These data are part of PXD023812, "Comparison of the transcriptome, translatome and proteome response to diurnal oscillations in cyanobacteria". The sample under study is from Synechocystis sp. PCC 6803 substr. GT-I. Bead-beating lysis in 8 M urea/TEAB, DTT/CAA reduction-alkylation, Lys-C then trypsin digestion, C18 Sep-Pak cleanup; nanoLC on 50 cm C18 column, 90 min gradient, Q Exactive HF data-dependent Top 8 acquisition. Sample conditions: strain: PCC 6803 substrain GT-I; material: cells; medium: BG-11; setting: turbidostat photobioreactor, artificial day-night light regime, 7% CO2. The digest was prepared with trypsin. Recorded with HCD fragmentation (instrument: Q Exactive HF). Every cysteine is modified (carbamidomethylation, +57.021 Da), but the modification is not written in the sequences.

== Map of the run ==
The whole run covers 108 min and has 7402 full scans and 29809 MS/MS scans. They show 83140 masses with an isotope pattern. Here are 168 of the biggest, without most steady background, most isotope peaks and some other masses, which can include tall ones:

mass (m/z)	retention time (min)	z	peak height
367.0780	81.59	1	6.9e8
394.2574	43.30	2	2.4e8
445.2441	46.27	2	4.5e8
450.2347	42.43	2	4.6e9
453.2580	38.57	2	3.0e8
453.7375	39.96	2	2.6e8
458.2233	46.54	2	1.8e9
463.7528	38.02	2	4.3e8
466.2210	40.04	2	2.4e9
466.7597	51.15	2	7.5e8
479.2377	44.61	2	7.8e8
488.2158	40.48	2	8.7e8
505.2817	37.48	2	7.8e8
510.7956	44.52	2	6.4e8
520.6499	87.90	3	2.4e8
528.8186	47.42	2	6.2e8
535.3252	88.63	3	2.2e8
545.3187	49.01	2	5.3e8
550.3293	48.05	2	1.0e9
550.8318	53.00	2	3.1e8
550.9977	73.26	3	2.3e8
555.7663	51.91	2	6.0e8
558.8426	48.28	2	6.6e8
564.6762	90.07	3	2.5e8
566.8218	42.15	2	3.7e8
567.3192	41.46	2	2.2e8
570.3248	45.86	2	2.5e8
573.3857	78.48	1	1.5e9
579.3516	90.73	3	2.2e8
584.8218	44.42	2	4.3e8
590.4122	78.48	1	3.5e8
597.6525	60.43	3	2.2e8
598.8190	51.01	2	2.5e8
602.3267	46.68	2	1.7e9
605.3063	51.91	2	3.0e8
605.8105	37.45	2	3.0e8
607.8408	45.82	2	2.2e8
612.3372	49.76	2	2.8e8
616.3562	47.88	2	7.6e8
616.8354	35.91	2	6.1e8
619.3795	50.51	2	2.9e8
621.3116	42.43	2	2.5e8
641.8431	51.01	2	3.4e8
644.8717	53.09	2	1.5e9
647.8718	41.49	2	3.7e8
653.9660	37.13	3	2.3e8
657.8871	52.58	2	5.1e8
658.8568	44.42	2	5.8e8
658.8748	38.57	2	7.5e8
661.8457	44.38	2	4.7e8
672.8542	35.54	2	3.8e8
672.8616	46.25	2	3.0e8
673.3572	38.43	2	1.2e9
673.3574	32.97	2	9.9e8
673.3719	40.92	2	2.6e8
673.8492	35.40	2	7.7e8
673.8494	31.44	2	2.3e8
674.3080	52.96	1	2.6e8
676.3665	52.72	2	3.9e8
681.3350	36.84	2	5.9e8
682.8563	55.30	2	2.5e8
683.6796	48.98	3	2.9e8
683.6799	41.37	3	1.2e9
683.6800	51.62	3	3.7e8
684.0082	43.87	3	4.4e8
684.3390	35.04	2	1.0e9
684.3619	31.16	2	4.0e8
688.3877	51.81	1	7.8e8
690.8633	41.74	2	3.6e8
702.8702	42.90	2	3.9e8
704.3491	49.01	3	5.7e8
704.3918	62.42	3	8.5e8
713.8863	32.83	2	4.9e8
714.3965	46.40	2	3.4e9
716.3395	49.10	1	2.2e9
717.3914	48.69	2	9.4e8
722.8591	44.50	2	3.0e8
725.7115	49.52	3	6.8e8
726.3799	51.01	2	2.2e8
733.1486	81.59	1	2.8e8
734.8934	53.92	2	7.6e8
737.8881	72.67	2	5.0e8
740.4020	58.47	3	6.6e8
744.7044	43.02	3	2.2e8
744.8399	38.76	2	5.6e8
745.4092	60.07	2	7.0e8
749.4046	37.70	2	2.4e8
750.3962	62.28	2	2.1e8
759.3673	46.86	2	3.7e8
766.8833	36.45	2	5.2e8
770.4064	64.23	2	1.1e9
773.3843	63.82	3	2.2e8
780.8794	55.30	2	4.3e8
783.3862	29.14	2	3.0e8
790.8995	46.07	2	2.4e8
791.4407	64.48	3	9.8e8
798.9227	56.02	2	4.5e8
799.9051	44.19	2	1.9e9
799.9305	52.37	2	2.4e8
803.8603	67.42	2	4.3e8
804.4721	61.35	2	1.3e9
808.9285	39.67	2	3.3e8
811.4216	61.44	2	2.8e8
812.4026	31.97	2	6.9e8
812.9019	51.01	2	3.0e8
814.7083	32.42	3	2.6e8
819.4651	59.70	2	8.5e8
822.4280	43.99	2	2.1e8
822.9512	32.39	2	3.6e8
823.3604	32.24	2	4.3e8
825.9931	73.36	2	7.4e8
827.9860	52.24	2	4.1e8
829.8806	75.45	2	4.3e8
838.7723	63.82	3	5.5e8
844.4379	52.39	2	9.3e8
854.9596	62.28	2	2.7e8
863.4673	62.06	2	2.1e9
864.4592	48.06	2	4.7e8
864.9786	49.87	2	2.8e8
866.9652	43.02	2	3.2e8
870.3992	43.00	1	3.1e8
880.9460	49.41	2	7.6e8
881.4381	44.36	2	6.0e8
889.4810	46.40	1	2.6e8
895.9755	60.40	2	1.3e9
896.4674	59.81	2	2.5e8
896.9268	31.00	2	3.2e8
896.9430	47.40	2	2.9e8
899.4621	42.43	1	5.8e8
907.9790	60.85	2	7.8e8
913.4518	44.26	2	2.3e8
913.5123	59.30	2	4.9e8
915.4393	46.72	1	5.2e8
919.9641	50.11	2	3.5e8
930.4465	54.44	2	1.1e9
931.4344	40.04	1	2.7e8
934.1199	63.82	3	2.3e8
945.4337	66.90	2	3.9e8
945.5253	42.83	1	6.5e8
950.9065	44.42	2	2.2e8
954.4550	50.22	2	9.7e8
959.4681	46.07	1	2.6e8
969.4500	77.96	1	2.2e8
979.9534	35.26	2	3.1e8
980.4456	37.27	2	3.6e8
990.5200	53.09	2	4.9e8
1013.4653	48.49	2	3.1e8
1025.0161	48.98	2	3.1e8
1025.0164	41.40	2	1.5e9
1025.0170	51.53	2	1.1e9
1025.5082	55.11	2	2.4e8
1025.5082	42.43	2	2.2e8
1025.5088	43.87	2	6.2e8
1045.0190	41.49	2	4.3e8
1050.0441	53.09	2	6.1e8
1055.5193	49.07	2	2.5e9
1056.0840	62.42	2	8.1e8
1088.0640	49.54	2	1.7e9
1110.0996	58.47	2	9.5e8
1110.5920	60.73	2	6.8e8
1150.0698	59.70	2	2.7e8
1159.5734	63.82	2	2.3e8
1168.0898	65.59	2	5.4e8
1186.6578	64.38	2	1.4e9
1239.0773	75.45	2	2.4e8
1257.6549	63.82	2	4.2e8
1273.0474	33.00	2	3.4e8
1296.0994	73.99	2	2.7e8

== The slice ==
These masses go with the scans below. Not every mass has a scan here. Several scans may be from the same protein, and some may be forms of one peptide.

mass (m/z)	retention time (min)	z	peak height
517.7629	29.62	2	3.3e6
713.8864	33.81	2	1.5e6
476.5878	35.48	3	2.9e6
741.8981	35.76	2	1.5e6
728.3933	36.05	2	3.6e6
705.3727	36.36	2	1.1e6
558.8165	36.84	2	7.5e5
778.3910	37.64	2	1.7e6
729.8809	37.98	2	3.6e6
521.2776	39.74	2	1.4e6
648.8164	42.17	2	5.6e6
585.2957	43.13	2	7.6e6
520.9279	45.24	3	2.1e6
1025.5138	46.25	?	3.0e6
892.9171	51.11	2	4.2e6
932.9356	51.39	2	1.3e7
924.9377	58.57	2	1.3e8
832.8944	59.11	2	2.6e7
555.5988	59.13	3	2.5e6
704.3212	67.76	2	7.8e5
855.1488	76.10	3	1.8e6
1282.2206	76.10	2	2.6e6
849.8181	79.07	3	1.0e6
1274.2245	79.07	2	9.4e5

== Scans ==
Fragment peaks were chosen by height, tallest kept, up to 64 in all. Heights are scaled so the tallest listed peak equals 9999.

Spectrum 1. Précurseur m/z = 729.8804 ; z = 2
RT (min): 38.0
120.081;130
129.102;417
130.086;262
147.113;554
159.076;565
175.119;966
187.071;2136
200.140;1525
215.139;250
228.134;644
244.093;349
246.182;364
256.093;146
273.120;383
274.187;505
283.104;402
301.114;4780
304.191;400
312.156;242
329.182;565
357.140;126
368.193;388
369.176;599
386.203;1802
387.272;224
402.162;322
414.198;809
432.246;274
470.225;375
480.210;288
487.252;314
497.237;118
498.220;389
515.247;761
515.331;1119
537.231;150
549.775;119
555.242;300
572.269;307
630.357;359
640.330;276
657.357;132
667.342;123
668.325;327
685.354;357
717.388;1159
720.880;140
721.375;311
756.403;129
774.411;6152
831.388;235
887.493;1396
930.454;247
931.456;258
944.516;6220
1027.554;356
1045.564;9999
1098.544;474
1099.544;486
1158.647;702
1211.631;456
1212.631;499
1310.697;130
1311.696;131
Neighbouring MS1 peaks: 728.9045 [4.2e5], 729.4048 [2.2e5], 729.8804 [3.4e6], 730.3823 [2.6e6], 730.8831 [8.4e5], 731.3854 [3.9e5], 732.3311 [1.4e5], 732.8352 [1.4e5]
Fragment annotation:
175.119	y1+
274.187	y2+
387.272	y3+
515.331	y4+
630.357	y5+
717.388	y6+
774.411	y7+
887.493	y8+
944.516	y9+
1045.564	y10+
1158.647	y11+
187.071	b2+
301.114	b3+
414.198	b4+
515.247	b5+
572.269	b6+
685.354	b7+
756.403	y7-H2O+
1027.554	y10-H2O+
283.104	b3-H2O+
497.237	b5-H2O+
498.220	b5-NH3+
555.242	b6-NH3+
667.342	b7-H2O+
668.325	b7-NH3+
159.076	a2+
273.120	a3+
386.203	a4+
487.252	a5+
657.357	a7+
720.880	p-H2O++
721.375	p-NH3++
200.140	int NI-CO
215.139	int IT
228.134	int NI
244.093	int EN
329.182	int NIT
Leading candidate: GENITGLGSDQIVR (99%)

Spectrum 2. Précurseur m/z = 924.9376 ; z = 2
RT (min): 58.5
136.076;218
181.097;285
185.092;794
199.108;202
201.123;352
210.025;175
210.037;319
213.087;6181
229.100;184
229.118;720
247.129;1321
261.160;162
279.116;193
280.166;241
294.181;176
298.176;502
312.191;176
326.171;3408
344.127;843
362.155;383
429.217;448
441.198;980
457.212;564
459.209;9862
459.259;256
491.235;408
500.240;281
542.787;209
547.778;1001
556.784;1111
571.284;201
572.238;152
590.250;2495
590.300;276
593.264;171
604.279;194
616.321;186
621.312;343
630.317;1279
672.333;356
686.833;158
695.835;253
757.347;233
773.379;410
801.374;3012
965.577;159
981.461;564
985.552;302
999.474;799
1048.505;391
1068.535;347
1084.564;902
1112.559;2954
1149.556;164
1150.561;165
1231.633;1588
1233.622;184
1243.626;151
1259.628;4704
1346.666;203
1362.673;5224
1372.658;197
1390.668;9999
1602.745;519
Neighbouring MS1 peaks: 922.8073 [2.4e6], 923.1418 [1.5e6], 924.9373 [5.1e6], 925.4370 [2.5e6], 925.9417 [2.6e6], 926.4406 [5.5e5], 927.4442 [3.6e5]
Fragment annotation:
247.129	y2+
362.155	y3+
459.209	y4+
590.250	y5+
1048.505	y9+
571.284	b5+
672.333	b6+
801.374	b7+
999.474	b9+
500.240	b9++
1112.559	b10+
556.784	b10++
1259.628	b11+
630.317	b11++
1390.668	b12+
695.835	b12++
1602.745	b14+
229.118	y2-H2O+
441.198	y4-H2O+
572.238	y5-H2O+
981.461	b9-H2O+
491.235	b9-H2O++
547.778	b10-H2O++
621.312	b11-H2O++
1372.658	b12-H2O+
686.833	b12-H2O++
773.379	a7+
1084.564	a10+
1231.633	a11+
1362.673	a12+
181.097	int PT-H2O
185.092	int PD-CO
199.108	int PT
213.087	int PD
229.100	int MP
261.160	int LF
279.116	int FM
294.181	int PTL-H2O
312.191	int PTL
326.171	int PDL
344.127	int MPD
457.212	int MPDL
459.259	int PTLF
590.300	int PTLFM
Leading candidate: GIDRETEPTLFMPDLD (99%)

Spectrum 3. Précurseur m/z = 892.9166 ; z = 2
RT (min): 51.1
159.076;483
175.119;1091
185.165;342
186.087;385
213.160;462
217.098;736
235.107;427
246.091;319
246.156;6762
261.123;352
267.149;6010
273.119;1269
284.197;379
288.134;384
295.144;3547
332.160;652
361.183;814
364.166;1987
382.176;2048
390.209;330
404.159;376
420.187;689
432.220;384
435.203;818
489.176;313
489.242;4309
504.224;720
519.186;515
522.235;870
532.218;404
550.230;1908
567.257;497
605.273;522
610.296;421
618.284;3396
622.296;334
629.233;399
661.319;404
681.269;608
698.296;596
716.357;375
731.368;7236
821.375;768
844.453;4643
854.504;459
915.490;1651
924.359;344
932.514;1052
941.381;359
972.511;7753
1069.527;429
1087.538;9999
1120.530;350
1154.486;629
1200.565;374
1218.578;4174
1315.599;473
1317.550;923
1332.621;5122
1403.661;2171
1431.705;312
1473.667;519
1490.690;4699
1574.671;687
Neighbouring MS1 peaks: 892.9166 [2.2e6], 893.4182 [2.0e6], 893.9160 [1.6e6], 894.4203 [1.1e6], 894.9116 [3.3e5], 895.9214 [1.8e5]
Fragment annotation:
175.119	y1+
246.156	y2+
361.183	y3+
432.220	y4+
489.242	y5+
618.284	y6+
731.368	y7+
844.453	y8+
915.490	y9+
972.511	y10+
1087.538	y11+
1218.578	y12+
1332.621	y13+
1403.661	y14+
1490.690	y15+
295.144	b2+
382.176	b3+
567.257	b5+
698.296	b6+
941.381	b9+
1069.527	y11-H2O+
1200.565	y12-H2O+
1315.599	y13-NH3+
1473.667	y15-NH3+
364.166	b3-H2O+
435.203	b4-H2O+
550.230	b5-NH3+
681.269	b6-NH3+
924.359	b9-NH3+
267.149	a2+
159.076	int SA
186.087	int AN
217.098	int FS-H2O
235.107	int FS
246.091	int NM
273.119	int SAN
404.159	int SANM
420.187	int FSAN
Leading candidate: FFSANMDGAILEGADAR (99%)
Likely also present: VIAWYDNEWGYSQR (2+, m/z 893.91): b2+ 213.160, b3+ 284.197, y3+ 390.209, y5+ 610.296, y9+ 1154.486, y10+ 1317.550, y12+ 1574.671

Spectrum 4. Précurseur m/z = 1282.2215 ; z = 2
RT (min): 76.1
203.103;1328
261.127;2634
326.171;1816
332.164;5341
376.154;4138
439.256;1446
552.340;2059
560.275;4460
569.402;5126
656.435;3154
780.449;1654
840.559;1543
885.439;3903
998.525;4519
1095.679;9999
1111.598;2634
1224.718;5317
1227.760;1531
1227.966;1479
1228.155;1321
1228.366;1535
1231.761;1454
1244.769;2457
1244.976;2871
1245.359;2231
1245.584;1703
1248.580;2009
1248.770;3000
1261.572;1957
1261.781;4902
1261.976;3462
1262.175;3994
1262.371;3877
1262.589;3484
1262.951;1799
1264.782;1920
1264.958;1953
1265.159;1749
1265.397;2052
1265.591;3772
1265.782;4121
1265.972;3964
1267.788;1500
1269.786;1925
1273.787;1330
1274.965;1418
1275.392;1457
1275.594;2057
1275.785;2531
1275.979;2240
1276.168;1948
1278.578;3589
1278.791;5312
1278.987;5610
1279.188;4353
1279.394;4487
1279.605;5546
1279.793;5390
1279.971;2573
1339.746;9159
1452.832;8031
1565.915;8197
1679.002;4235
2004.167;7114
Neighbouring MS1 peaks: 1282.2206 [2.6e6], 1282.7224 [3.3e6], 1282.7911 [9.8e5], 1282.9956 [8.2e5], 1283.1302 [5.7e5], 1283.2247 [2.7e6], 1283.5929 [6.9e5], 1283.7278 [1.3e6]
Fragment annotation:
569.402	y5+
656.435	y6+
840.559	y8+
1095.679	y11+
1224.718	y12+
1339.746	y13+
1452.832	y14+
1565.915	y15+
1679.002	y16+
2004.167	y19+
332.164	b3+
560.275	b5+
885.439	b8+
998.525	b9+
1111.598	b10+
326.171	int LDP
376.154	int M[+15.9949]LD
439.256	int PDLL
552.340	int PDLLL
Leading candidate: ALM[+15.9949]LDPDLLLLDEPSAALSPILVK (90%)

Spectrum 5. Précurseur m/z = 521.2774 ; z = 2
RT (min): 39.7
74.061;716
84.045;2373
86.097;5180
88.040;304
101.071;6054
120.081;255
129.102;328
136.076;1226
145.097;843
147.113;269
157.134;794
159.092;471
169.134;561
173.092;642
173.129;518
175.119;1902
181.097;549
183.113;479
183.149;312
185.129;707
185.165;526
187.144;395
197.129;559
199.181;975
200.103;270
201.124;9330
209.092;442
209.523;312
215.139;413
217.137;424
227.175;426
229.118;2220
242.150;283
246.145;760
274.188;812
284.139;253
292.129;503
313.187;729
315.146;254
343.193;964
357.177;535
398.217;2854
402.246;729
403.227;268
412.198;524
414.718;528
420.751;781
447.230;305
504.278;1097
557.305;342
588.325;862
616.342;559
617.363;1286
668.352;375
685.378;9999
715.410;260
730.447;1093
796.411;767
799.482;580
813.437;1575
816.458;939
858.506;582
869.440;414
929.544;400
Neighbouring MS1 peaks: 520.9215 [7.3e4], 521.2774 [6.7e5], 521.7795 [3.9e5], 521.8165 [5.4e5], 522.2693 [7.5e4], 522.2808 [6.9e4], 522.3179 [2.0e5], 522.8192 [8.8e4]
Fragment annotation:
175.119	y1+
274.188	y2+
402.246	y3+
588.325	y4+
685.378	y5+
343.193	y5++
813.437	y6+
229.118	b2+
357.177	b3+
668.352	y5-NH3+
796.411	y6-NH3+
88.040	a1+
201.124	a2+
242.150	int IQ
284.139	int PW
315.146	int WQ
412.198	int QPW
84.045	Imm-Q-NH3
86.097	Imm-L/I
101.071	Imm-Q
159.092	Imm-W
Leading candidate: DIQPWQVR (99%)

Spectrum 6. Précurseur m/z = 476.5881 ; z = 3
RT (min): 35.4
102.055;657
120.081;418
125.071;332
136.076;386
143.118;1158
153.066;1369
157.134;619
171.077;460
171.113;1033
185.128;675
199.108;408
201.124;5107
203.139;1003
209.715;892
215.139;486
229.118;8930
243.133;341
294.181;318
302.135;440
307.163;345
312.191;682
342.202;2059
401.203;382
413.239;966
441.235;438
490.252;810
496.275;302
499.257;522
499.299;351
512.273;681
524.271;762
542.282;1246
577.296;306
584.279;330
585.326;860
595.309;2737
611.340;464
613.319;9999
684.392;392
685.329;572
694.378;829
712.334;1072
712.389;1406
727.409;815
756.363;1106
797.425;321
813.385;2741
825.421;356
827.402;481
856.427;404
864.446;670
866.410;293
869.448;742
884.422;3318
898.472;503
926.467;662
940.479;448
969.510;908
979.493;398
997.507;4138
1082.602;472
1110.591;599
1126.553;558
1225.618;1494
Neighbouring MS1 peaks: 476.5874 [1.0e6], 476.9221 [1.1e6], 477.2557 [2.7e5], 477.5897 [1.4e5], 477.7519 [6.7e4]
Fragment annotation:
203.139	y2+
229.118	b2+
342.202	b3+
413.239	b4+
727.409	b7+
1225.618	b13+
185.128	y2-H2O+
997.507	y11-H2O+
499.257	y11-H2O++
496.275	b5-H2O+
201.124	a2+
143.118	int GL-CO
171.113	int GL
215.139	int EL-CO
243.133	int EL
102.055	Imm-E
Leading candidate: VELATGRPGTN[+0.9840]AGLA (70%)

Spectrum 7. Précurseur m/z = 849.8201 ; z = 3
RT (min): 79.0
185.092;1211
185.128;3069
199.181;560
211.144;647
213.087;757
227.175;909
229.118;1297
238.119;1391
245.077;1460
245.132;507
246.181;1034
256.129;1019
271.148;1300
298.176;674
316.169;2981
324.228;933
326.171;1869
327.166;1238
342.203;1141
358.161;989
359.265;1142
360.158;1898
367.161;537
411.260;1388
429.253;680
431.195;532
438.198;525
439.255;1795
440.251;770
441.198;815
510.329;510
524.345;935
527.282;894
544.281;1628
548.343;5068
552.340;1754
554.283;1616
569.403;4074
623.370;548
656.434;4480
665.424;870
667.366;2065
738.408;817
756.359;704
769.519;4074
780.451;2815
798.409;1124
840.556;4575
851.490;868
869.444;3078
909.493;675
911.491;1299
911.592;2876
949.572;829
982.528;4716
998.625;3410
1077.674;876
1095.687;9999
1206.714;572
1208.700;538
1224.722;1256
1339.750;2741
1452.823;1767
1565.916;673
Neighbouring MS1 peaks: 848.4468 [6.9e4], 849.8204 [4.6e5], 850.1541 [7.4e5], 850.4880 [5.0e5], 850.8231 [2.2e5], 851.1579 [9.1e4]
Against scan 4, the neutral mass is about 15.99 Da lighter. The peaks in common include scan 4's y5+, y6+, y8+, y11+, y12+, y13+, y14+ and y15+. Moved by the same mass: that scan's b3+ to 316.169, b5+ to 544.281, b8+ to 869.444, b9+ to 982.528.
Fragment annotation:
246.181	y2+
359.265	y3+
569.403	y5+
656.434	y6+
769.519	y7+
840.556	y8+
911.592	y9+
998.625	y10+
1095.687	y11+
548.343	y11++
1224.722	y12+
1339.750	y13+
1452.823	y14+
1565.916	y15+
185.128	b2+
316.169	b3+
429.253	b4+
544.281	b5+
756.359	b7+
869.444	b8+
982.528	b9+
1208.700	b11+
1077.674	y11-H2O+
1206.714	y12-H2O+
185.092	int PS
199.181	int LL-CO
211.144	int PI
213.087	int DP
227.175	int LL
229.118	int LD
238.119	int PSA-H2O
245.077	int DE
245.132	int LM
256.129	int PSA
298.176	int LSP
324.228	int PIL
326.171	int LDP
327.166	int PSAA
342.203	int DLL
358.161	int LDE
360.158	int MLD
411.260	int LSPI
439.255	int PDLL
440.251	int PSAAL
441.198	int LDPD
527.282	int PSAALS
552.340	int PDLLL
665.424	int PDLLLL
Leading candidate: ALMLDPDLLLLDEPSAALSPILVK (99%)

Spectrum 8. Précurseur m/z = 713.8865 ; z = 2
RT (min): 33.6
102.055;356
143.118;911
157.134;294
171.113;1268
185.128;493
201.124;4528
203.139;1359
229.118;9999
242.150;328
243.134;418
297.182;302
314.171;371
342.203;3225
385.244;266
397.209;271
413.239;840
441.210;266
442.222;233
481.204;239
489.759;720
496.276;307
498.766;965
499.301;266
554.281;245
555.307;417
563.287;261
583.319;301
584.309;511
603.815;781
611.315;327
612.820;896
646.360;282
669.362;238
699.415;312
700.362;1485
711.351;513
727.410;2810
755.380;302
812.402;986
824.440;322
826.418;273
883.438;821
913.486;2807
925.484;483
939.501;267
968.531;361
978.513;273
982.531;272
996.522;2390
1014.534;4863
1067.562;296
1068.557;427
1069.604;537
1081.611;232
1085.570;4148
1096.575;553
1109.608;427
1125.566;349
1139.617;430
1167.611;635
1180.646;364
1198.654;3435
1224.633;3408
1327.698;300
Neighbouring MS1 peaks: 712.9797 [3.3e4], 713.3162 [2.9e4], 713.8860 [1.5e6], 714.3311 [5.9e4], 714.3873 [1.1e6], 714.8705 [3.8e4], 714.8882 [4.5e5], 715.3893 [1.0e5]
Fragment annotation:
203.139	y2+
700.362	y8+
913.486	y10+
1014.534	y11+
1085.570	y12+
1198.654	y13+
1327.698	y14+
229.118	b2+
342.203	b3+
413.239	b4+
727.410	b7+
982.531	b10+
1096.575	b11+
1167.611	b12+
584.309	b12++
1224.633	b13+
612.820	b13++
669.362	b14++
185.128	y2-H2O+
242.150	y3-H2O+
996.522	y11-H2O+
498.766	y11-H2O++
1067.562	y12-H2O+
1180.646	y13-H2O+
496.276	b5-H2O+
603.815	b13-H2O++
201.124	a2+
385.244	a4+
699.415	a7+
1139.617	a12+
143.118	int GL-CO
171.113	int GL
243.134	int EL
314.171	int ELA
441.210	int PGTNA
102.055	Imm-E
Leading candidate: VELATGRPGTNAGLA (99%)

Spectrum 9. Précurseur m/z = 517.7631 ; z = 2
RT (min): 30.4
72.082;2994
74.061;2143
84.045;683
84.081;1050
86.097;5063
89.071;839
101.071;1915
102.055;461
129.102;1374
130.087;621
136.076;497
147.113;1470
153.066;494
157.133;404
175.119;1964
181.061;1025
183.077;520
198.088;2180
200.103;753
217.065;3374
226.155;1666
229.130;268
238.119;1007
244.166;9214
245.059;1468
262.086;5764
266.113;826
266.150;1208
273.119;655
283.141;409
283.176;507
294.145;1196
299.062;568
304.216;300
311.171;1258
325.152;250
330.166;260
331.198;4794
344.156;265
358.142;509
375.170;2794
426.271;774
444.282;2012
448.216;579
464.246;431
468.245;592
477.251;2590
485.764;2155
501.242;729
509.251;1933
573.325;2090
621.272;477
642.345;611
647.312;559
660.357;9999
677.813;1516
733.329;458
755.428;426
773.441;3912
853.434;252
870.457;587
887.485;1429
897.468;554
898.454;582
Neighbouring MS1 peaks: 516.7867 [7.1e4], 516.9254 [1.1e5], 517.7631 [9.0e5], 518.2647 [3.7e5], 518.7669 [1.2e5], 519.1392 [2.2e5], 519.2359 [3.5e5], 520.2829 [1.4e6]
Fragment annotation:
147.113	y1+
244.166	y2+
331.198	y3+
444.282	y4+
573.325	y5+
660.357	y6+
773.441	y7+
887.485	y8+
262.086	b2+
375.170	b3+
129.102	y1-H2O+
130.087	y1-NH3+
226.155	y2-H2O+
426.271	y4-H2O+
642.345	y6-H2O+
755.428	y7-H2O+
870.457	y8-NH3+
198.088	b2-CH4SO+
245.059	b2-NH3+
311.171	b3-CH4SO+
358.142	b3-NH3+
485.764	p-CH4SO++
509.251	p-NH3++
330.166	int LSE
84.045	Imm-E-H2O
84.081	Imm-K-NH3
86.097	Imm-L/I
102.055	Imm-E
Leading candidate: M[+15.9949]NLSELSPK (99%)

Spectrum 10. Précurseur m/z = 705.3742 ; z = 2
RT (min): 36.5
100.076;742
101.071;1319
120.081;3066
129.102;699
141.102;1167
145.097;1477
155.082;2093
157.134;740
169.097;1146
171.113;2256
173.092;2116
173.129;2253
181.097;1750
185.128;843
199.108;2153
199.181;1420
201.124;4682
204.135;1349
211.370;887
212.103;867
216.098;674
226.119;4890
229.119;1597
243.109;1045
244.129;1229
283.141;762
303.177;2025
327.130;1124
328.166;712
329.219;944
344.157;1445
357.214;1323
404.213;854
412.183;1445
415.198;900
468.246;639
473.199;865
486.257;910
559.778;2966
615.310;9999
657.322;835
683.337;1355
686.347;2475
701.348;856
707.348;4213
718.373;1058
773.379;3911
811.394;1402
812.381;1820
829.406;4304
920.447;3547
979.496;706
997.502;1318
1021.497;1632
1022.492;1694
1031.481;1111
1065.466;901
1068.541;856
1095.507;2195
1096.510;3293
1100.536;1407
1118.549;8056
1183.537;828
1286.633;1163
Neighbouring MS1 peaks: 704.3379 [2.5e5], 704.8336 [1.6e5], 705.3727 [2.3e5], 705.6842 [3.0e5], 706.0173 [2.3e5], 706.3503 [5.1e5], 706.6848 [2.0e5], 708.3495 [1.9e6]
Fragment annotation:
683.337	y8+
997.502	y11+
1068.541	y12+
229.119	b2+
185.128	y2-H2O+
979.496	y11-H2O+
201.124	a2+
Leading candidate: VELATGRPGTN[-17.0265]AGLA (35%)

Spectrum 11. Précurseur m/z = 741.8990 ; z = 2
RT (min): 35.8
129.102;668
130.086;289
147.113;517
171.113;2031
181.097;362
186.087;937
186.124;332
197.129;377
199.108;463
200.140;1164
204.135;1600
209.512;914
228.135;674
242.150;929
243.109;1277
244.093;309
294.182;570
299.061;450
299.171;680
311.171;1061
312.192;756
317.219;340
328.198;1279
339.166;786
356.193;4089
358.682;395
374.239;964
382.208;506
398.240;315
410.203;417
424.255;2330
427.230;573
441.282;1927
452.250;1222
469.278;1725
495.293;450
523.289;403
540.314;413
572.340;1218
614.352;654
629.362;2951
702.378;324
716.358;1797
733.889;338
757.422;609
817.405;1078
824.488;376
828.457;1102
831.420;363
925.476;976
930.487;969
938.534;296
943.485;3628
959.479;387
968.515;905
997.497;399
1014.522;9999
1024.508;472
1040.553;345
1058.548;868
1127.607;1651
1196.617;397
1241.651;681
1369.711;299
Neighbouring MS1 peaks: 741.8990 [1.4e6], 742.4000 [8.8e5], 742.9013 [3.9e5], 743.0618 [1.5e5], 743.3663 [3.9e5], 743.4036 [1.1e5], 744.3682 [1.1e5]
Fragment annotation:
147.113	y1+
204.135	y2+
317.219	y3+
374.239	y4+
572.340	y6+
629.362	y7+
757.422	y8+
828.457	y9+
943.485	y10+
1014.522	y11+
1127.607	y12+
1241.651	y13+
1369.711	y15+
171.113	b2+
242.150	b3+
356.193	b4+
469.278	b5+
540.314	b6+
129.102	y1-H2O+
130.086	y1-NH3+
186.124	y2-H2O+
925.476	y10-H2O+
997.497	y11-NH3+
339.166	b4-NH3+
452.250	b5-NH3+
523.289	b6-NH3+
328.198	a4+
441.282	a5+
181.097	int PT-H2O
186.087	int AN
199.108	int PT
200.140	int NI-CO
228.135	int NI
243.109	int GAN
299.171	int ANI
Leading candidate: LGANIAS[+27.9949]AQGPTGLGK (90%)

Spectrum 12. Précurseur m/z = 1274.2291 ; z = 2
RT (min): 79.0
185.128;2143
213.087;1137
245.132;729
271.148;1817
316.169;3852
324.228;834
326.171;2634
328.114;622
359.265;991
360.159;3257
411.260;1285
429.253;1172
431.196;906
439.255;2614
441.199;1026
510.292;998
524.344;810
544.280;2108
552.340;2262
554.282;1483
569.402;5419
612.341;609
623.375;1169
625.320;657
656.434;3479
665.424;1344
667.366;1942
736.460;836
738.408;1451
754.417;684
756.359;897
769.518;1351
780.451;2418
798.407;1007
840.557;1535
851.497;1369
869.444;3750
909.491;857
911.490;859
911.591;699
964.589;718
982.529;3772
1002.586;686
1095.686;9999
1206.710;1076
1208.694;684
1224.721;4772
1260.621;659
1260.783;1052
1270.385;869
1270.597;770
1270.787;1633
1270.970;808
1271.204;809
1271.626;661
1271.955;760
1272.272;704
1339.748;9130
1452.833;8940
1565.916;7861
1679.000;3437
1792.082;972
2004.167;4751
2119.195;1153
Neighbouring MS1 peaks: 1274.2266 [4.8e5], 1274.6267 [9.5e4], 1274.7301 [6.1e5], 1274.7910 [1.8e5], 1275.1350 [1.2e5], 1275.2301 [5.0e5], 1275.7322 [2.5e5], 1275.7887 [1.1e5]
Same neutral mass as scan 7, in a different charge state and at about the same time. Recurring here: that scan's y7+, y8+, y9+, y11+, y12+, y13+, y14+ and y15+.
Fragment annotation:
359.265	y3+
569.402	y5+
656.434	y6+
769.518	y7+
840.557	y8+
911.591	y9+
1095.686	y11+
1224.721	y12+
1339.748	y13+
1452.833	y14+
1565.916	y15+
1679.000	y16+
1792.082	y17+
2004.167	y19+
1002.586	y19++
2119.195	y20+
185.128	b2+
316.169	b3+
429.253	b4+
544.280	b5+
756.359	b7+
869.444	b8+
982.529	b9+
1208.694	b11+
1206.710	y12-H2O+
213.087	int DP
245.132	int LM
324.228	int PIL
326.171	int LDP
328.114	int DPD
360.159	int MLD
411.260	int LSPI
439.255	int PDLL
441.199	int LDPD
552.340	int PDLLL
665.424	int PDLLLL
Leading candidate: ALMLDPDLLLLDEPSAALSPILVK (90%)

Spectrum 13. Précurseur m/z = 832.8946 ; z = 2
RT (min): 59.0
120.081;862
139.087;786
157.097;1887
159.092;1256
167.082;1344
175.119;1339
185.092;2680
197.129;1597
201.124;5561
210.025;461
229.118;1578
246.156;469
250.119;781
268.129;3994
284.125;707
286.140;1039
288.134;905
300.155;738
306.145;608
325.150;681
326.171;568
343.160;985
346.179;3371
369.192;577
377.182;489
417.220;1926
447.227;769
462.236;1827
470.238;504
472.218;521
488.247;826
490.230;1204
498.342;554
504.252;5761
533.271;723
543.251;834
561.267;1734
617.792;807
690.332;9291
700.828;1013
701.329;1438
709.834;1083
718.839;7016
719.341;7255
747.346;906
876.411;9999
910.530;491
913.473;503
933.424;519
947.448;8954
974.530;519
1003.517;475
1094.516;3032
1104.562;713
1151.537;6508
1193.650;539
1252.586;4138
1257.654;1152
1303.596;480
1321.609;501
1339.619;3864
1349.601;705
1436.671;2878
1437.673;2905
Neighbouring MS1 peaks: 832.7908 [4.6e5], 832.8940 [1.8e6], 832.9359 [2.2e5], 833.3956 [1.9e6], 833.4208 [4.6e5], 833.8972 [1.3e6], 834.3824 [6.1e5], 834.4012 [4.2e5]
Fragment annotation:
175.119	y1+
246.156	y2+
417.220	y4+
504.252	y5+
690.332	y6+
876.411	y7+
947.448	y8+
1094.516	y9+
1151.537	y10+
1252.586	y11+
1339.619	y12+
1436.671	y13+
718.839	y13++
229.118	b2+
326.171	b3+
617.792	y11-H2O++
1321.609	y12-H2O+
709.834	y13-H2O++
201.124	a2+
157.097	int PS-CO
167.082	int PS-H2O
185.092	int PS
268.129	int PST-H2O
286.140	int PST
288.134	int TGF-H2O
306.145	int TGF
343.160	int PSTG
377.182	int TGFA
490.230	int PSTGF
561.267	int PSTGFA
120.081	Imm-F
159.092	Imm-W
719.341	y13++ isotope
1437.673	y13+ isotope
Leading candidate: DLPSTGFAWWSGNAR (99%)

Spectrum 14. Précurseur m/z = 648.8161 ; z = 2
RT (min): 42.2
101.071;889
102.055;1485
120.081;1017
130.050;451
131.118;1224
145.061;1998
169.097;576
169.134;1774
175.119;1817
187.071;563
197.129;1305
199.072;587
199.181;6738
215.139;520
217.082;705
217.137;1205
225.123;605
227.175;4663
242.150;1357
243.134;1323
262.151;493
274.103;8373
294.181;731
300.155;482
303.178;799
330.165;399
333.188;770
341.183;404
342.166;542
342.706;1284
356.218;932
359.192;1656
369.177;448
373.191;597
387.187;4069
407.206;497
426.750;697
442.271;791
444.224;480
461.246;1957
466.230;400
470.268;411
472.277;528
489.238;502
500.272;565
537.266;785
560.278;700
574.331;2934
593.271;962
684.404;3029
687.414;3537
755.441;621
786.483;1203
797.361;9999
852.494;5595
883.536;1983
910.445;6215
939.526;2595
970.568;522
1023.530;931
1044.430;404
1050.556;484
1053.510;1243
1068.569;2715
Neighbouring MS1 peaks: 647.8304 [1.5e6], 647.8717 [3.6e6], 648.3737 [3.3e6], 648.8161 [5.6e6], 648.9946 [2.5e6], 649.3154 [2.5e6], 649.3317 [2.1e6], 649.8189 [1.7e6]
Fragment annotation:
175.119	y1+
407.206	y3+
593.271	y5+
797.361	y7+
910.445	y8+
1023.530	y9+
145.061	b2+
274.103	b3+
387.187	b4+
500.272	b5+
369.177	b4-H2O+
359.192	a4+
472.277	a5+
300.155	int GEI
356.218	int EII
102.055	Imm-E
120.081	Imm-F
Leading candidate: SGEIIFGGETMR (99%)

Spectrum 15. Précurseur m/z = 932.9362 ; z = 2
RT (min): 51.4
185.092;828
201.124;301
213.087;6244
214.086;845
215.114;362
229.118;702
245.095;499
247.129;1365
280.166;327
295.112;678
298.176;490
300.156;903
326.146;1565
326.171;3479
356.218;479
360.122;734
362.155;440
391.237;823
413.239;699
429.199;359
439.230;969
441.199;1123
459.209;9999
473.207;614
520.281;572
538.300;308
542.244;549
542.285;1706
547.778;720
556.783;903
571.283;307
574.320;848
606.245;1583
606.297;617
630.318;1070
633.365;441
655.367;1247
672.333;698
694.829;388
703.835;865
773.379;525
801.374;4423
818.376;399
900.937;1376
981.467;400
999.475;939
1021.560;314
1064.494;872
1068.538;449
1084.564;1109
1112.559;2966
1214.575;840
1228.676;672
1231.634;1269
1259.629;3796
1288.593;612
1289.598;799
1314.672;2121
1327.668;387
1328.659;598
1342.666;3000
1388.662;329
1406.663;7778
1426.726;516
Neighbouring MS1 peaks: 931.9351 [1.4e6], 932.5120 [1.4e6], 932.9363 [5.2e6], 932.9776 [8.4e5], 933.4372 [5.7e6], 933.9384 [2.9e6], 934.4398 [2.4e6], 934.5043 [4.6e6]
Relative to scan 2, this peptide measures about 16.00 Da heavier. Shared peaks include scan 2's b9+, b10+, b10++, b11+, b11++, y2+, y3+ and y4+. Moved by the same mass, divided by the ion's charge: that scan's b12+ to 1406.663, b12++ to 703.835, y5+ to 606.245, y9+ to 1064.494.
Fragment annotation:
247.129	y2+
362.155	y3+
459.209	y4+
606.245	y5+
1064.494	y9+
571.283	b5+
672.333	b6+
801.374	b7+
999.475	b9+
1112.559	b10+
556.783	b10++
1259.629	b11+
630.318	b11++
1406.663	b12+
703.835	b12++
229.118	y2-H2O+
441.199	y4-H2O+
542.244	y5-CH4SO+
981.467	b9-H2O+
547.778	b10-H2O++
1342.666	b12-CH4SO+
1388.662	b12-H2O+
694.829	b12-H2O++
773.379	a7+
1084.564	a10+
1231.634	a11+
900.937	p-CH4SO++
185.092	int PD-CO
213.087	int PD
245.095	int M[+15.9949]P
295.112	int FM[+15.9949]
326.171	int PDL
360.122	int M[+15.9949]PD
429.199	int TEPT
473.207	int M[+15.9949]PDL
606.297	int PTLFM[+15.9949]
Leading candidate: GIDRETEPTLFM[+15.9949]PDLD (99%)

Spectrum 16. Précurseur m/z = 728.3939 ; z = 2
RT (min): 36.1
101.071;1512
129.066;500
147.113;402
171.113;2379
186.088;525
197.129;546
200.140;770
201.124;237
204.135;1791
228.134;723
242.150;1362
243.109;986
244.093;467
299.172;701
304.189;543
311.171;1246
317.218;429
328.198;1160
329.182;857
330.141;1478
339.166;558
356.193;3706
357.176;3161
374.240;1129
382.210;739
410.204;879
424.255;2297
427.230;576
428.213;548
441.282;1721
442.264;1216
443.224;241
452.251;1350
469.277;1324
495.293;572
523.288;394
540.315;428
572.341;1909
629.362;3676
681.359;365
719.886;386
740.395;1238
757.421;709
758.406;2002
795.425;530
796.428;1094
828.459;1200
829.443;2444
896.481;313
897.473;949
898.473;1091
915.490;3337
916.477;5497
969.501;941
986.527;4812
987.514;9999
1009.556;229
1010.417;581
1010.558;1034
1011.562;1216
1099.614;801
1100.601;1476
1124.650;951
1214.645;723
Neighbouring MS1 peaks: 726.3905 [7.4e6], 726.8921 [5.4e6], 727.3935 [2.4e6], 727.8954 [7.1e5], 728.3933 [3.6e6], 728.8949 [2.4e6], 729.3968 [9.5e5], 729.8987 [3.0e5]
Against scan 11, this peptide measures about 27.01 Da lighter. Recurring here: scan 11's b5+, b6+, y1+, y2+, y3+, y4+, y6+ and y7+. Shifted by that mass: scan 11's y10+ to 916.477, y11+ to 987.514, y12+ to 1100.601, y13+ to 1214.645.
Fragment annotation:
147.113	y1+
204.135	y2+
317.218	y3+
374.240	y4+
572.341	y6+
629.362	y7+
758.406	y8+
829.443	y9+
916.477	y10+
987.514	y11+
1100.601	y12+
1214.645	y13+
171.113	b2+
242.150	b3+
356.193	b4+
469.277	b5+
540.315	b6+
740.395	y8-H2O+
898.473	y10-H2O+
969.501	y11-H2O+
339.166	b4-NH3+
452.251	b5-NH3+
523.288	b6-NH3+
681.359	b8-NH3+
328.198	a4+
441.282	a5+
719.886	p-NH3++
101.071	int GA-CO
129.066	int GA
186.088	int AN
200.140	int NI-CO
228.134	int NI
243.109	int GAN
299.172	int ANI
329.182	int TGLG
Leading candidate: LGANIASAQ[+0.9840]GPTGLGK (90%)

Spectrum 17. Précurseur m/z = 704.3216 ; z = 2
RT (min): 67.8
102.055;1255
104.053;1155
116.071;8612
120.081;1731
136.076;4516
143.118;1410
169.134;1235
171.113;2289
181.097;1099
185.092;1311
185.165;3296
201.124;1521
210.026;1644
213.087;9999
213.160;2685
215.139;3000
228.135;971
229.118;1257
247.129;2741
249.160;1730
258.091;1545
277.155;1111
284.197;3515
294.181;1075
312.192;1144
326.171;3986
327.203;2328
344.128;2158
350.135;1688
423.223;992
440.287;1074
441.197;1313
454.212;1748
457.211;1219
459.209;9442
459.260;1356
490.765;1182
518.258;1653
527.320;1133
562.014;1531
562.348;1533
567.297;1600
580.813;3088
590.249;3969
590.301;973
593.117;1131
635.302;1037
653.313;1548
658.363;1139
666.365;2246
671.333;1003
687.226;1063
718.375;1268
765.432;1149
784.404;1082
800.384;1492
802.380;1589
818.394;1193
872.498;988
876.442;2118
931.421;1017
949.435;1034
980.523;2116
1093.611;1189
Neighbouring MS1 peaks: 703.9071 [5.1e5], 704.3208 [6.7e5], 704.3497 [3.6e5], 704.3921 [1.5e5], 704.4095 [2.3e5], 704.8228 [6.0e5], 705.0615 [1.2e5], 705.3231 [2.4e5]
Against scan 2, this peptide measures about 441.23 Da lighter. The peaks in common include that scan's y2+, y4+ and y5+. Shifted by that mass: scan 2's b11+ to 818.394 (b7+ here), b12+ to 949.435 (b8+ here).
Fragment annotation:
247.129	y2+
459.209	y4+
590.249	y5+
818.394	b7+
949.435	b8+
229.118	y2-H2O+
441.197	y4-H2O+
213.087	b2-H2O+
653.313	b6-H2O+
800.384	b7-H2O+
931.421	b8-H2O+
102.055	a1+
294.181	int PTL-H2O
312.192	int PTL
326.171	int PDL
344.128	int MPD
457.211	int MPDL
459.260	int PTLF
590.301	int PTLFM
104.053	Imm-M
120.081	Imm-F
Leading candidate: ETEPTLFMPDLD (90%)
Likely also present: VINLSPCPVLVVP (2+, m/z 703.91): y1+ 116.071, b2+ 213.160, y2+ 215.139, b3+ 327.203, b4+ 440.287, b5+ 527.320, b7+ 784.404, b9+ 980.523, b10+ 1093.611

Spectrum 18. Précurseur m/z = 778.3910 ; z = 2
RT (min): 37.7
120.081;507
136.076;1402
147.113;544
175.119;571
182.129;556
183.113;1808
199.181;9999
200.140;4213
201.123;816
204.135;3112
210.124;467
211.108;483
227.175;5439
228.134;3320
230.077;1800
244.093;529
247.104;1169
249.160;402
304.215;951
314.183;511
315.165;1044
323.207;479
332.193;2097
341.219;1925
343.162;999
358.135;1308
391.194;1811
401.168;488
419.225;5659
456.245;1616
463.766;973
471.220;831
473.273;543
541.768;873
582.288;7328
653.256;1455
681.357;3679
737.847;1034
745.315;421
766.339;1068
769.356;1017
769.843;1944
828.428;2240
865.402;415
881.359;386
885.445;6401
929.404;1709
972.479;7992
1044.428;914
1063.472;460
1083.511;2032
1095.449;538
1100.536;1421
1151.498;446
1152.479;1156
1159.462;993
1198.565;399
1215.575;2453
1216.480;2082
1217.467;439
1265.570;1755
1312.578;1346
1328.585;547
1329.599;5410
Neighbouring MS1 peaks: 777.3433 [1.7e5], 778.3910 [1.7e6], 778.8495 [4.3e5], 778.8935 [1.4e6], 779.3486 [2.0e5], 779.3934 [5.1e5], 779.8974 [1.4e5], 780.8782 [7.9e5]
Fragment annotation:
147.113	y1+
204.135	y2+
332.193	y3+
419.225	y4+
582.288	y5+
681.357	y6+
828.428	y7+
885.445	y8+
972.479	y9+
1100.536	y10+
1215.575	y11+
1329.599	y12+
227.175	b2+
341.219	b3+
456.245	b4+
314.183	y3-H2O+
315.165	y3-NH3+
1083.511	y10-NH3+
541.768	y10-H2O++
1312.578	y12-NH3+
323.207	b3-H2O+
199.181	a2+
200.140	int LN-CO
228.134	int LN
230.077	int ND
244.093	int DQ
343.162	int LND
358.135	int NDQ
471.220	int LNDQ
120.081	Imm-F
136.076	Imm-Y
Leading candidate: LLNDQSGFVYSQGK (99%)

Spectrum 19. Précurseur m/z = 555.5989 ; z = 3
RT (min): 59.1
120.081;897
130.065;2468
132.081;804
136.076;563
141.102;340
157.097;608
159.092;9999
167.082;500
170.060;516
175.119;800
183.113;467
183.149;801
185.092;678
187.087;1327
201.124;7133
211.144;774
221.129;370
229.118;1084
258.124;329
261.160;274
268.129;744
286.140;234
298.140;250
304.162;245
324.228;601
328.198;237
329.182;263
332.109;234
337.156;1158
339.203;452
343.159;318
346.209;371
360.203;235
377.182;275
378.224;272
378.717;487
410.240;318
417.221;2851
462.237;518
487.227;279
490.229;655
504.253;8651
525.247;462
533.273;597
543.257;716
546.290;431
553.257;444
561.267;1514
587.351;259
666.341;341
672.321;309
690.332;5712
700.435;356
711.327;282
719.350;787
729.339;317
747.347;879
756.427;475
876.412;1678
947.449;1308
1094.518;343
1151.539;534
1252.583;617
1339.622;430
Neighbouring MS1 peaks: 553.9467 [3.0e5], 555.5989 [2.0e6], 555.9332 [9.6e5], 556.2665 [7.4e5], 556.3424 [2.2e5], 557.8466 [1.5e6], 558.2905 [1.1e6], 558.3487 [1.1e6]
Same neutral mass as scan 13, at another charge and at about the same time. Shared peaks include that scan's y5+, y6+, y7+, y8+, y9+, y10+, y11+ and y12+.
Fragment annotation:
175.119	y1+
360.203	y3+
417.221	y4+
504.253	y5+
690.332	y6+
876.412	y7+
947.449	y8+
1094.518	y9+
1151.539	y10+
1252.583	y11+
1339.622	y12+
229.118	b2+
487.227	y5-NH3+
672.321	y6-H2O+
337.156	y6-NH3++
553.257	b6-H2O+
201.124	a2+
157.097	int PS-CO
167.082	int PS-H2O
183.149	int LP-CO
185.092	int PS
211.144	int LP
258.124	int AW
268.129	int PST-H2O
286.140	int PST
343.159	int PSTG
377.182	int TGFA
490.229	int PSTGF
561.267	int PSTGFA
120.081	Imm-F
159.092	Imm-W
Leading candidate: DLPSTGFAWWSGNAR (99%)

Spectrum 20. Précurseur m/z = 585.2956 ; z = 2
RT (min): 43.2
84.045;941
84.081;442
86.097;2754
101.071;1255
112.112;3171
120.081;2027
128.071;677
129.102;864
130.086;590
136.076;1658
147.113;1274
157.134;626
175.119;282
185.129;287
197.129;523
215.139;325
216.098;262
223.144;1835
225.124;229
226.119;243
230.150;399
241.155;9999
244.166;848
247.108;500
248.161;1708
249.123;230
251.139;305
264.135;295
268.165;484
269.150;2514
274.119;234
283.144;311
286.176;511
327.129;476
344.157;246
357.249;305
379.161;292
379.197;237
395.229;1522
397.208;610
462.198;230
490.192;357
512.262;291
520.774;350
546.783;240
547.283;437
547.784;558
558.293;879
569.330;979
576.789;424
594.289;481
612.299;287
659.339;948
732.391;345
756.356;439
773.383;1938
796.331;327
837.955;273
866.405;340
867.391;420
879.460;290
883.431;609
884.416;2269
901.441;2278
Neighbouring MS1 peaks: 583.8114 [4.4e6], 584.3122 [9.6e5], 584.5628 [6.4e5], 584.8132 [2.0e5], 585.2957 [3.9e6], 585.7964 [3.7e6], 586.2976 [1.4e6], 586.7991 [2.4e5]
Fragment annotation:
147.113	y1+
248.161	y2+
395.229	y3+
558.293	y4+
659.339	y5+
773.383	y6+
901.441	y7+
269.150	b2+
397.208	b3+
612.299	b5+
129.102	y1-H2O+
130.086	y1-NH3+
230.150	y2-H2O+
756.356	y6-NH3+
883.431	y7-H2O+
884.416	y7-NH3+
251.139	b2-H2O+
379.197	b3-H2O+
594.289	b5-H2O+
128.071	a1+
241.155	a2+
216.098	int NT
249.123	int FT
344.157	int QNT
379.161	int NTY
84.045	Imm-E-H2O
84.081	Imm-K-NH3
86.097	Imm-L/I
101.071	Imm-Q
120.081	Imm-F
136.076	Imm-Y
Leading candidate: [+26.0157]-ELQNTYFTK (75%)

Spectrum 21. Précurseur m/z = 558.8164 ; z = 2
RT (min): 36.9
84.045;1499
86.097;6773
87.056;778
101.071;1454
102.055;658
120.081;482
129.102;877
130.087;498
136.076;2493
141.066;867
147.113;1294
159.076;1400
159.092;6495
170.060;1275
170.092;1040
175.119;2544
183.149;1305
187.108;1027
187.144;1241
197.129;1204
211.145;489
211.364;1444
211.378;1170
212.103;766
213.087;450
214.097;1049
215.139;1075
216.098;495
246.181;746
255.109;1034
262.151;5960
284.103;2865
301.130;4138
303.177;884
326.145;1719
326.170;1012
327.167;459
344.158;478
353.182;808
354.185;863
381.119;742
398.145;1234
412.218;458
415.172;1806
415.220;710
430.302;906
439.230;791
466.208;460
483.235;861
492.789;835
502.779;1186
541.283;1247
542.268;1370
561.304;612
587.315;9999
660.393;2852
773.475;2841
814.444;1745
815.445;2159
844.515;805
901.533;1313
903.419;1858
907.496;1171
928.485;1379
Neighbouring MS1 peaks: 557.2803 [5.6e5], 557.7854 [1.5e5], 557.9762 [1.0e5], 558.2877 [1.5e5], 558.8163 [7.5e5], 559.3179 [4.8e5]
Fragment annotation:
147.113	y1+
246.181	y2+
430.302	y4+
660.393	y6+
773.475	y7+
844.515	y8+
901.533	y9+
216.098	b3+
344.158	b5+
129.102	y1-H2O+
130.087	y1-NH3+
492.789	y10-H2O++
255.109	b4-H2O+
326.145	b5-H2O+
439.230	b6-H2O+
87.056	a2+
415.220	int ALTE
84.045	Imm-E-H2O
86.097	Imm-L/I
102.055	Imm-E
Leading candidate: GGTGALTEALVK (99%)

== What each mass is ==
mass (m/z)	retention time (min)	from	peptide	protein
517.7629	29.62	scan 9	M[+15.9949]NLSELSPK	rplO
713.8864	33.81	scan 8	VELATGRPGTNAGLA	apcC
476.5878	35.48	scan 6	VELATGRPGTN[+0.9840]AGLA (uncertain)	apcC, if the peptide is right
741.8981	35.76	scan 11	LGANIAS[+27.9949]AQGPTGLGK	psbC
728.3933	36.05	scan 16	LGANIASAQ[+0.9840]GPTGLGK	psbC
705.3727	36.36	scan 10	VELATGRPGTN[-17.0265]AGLA (only a guess)	apcC, if the peptide is right
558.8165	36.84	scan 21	GGTGALTEALVK	crtO
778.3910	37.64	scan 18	LLNDQSGFVYSQGK	icfG
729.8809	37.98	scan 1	GENITGLGSDQIVR	livF
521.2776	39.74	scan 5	DIQPWQVR	psbC
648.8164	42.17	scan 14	SGEIIFGGETMR	psbC
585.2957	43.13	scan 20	[+26.0157]-ELQNTYFTK (uncertain)	apcC, if the peptide is right
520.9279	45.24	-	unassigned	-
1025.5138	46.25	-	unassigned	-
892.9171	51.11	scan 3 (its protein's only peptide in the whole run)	FFSANMDGAILEGADAR	Sll0274 protein (P74392) (rests on one peptide)
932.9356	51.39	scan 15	GIDRETEPTLFM[+15.9949]PDLD	psbC
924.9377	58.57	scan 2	GIDRETEPTLFMPDLD	psbC
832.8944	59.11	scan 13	DLPSTGFAWWSGNAR	psbC
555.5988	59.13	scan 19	DLPSTGFAWWSGNAR	psbC
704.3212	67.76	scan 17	ETEPTLFMPDLD	psbC
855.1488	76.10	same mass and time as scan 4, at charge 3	ALM[+15.9949]LDPDLLLLDEPSAALSPILVK	livF
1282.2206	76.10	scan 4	ALM[+15.9949]LDPDLLLLDEPSAALSPILVK	livF
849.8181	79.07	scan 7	ALMLDPDLLLLDEPSAALSPILVK	livF
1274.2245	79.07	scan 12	ALMLDPDLLLLDEPSAALSPILVK	livF

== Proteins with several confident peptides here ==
- Scans 1, 4, 7 and 12: 2 peptides of High-affinity branched-chain amino acid transport ATP-binding protein BraG (livF, P73650). These scans cover residues 66-79 and 150-173 of its 240 residues.
- Scans 2, 5, 11, 13, 14, 15, 16, 17 and 19: 6 peptides of Photosystem II CP43 reaction center protein (psbC, P09193). These scans cover residues 14-28, 311-326, 333-344, 370-377 and 445-460 of its 460 residues.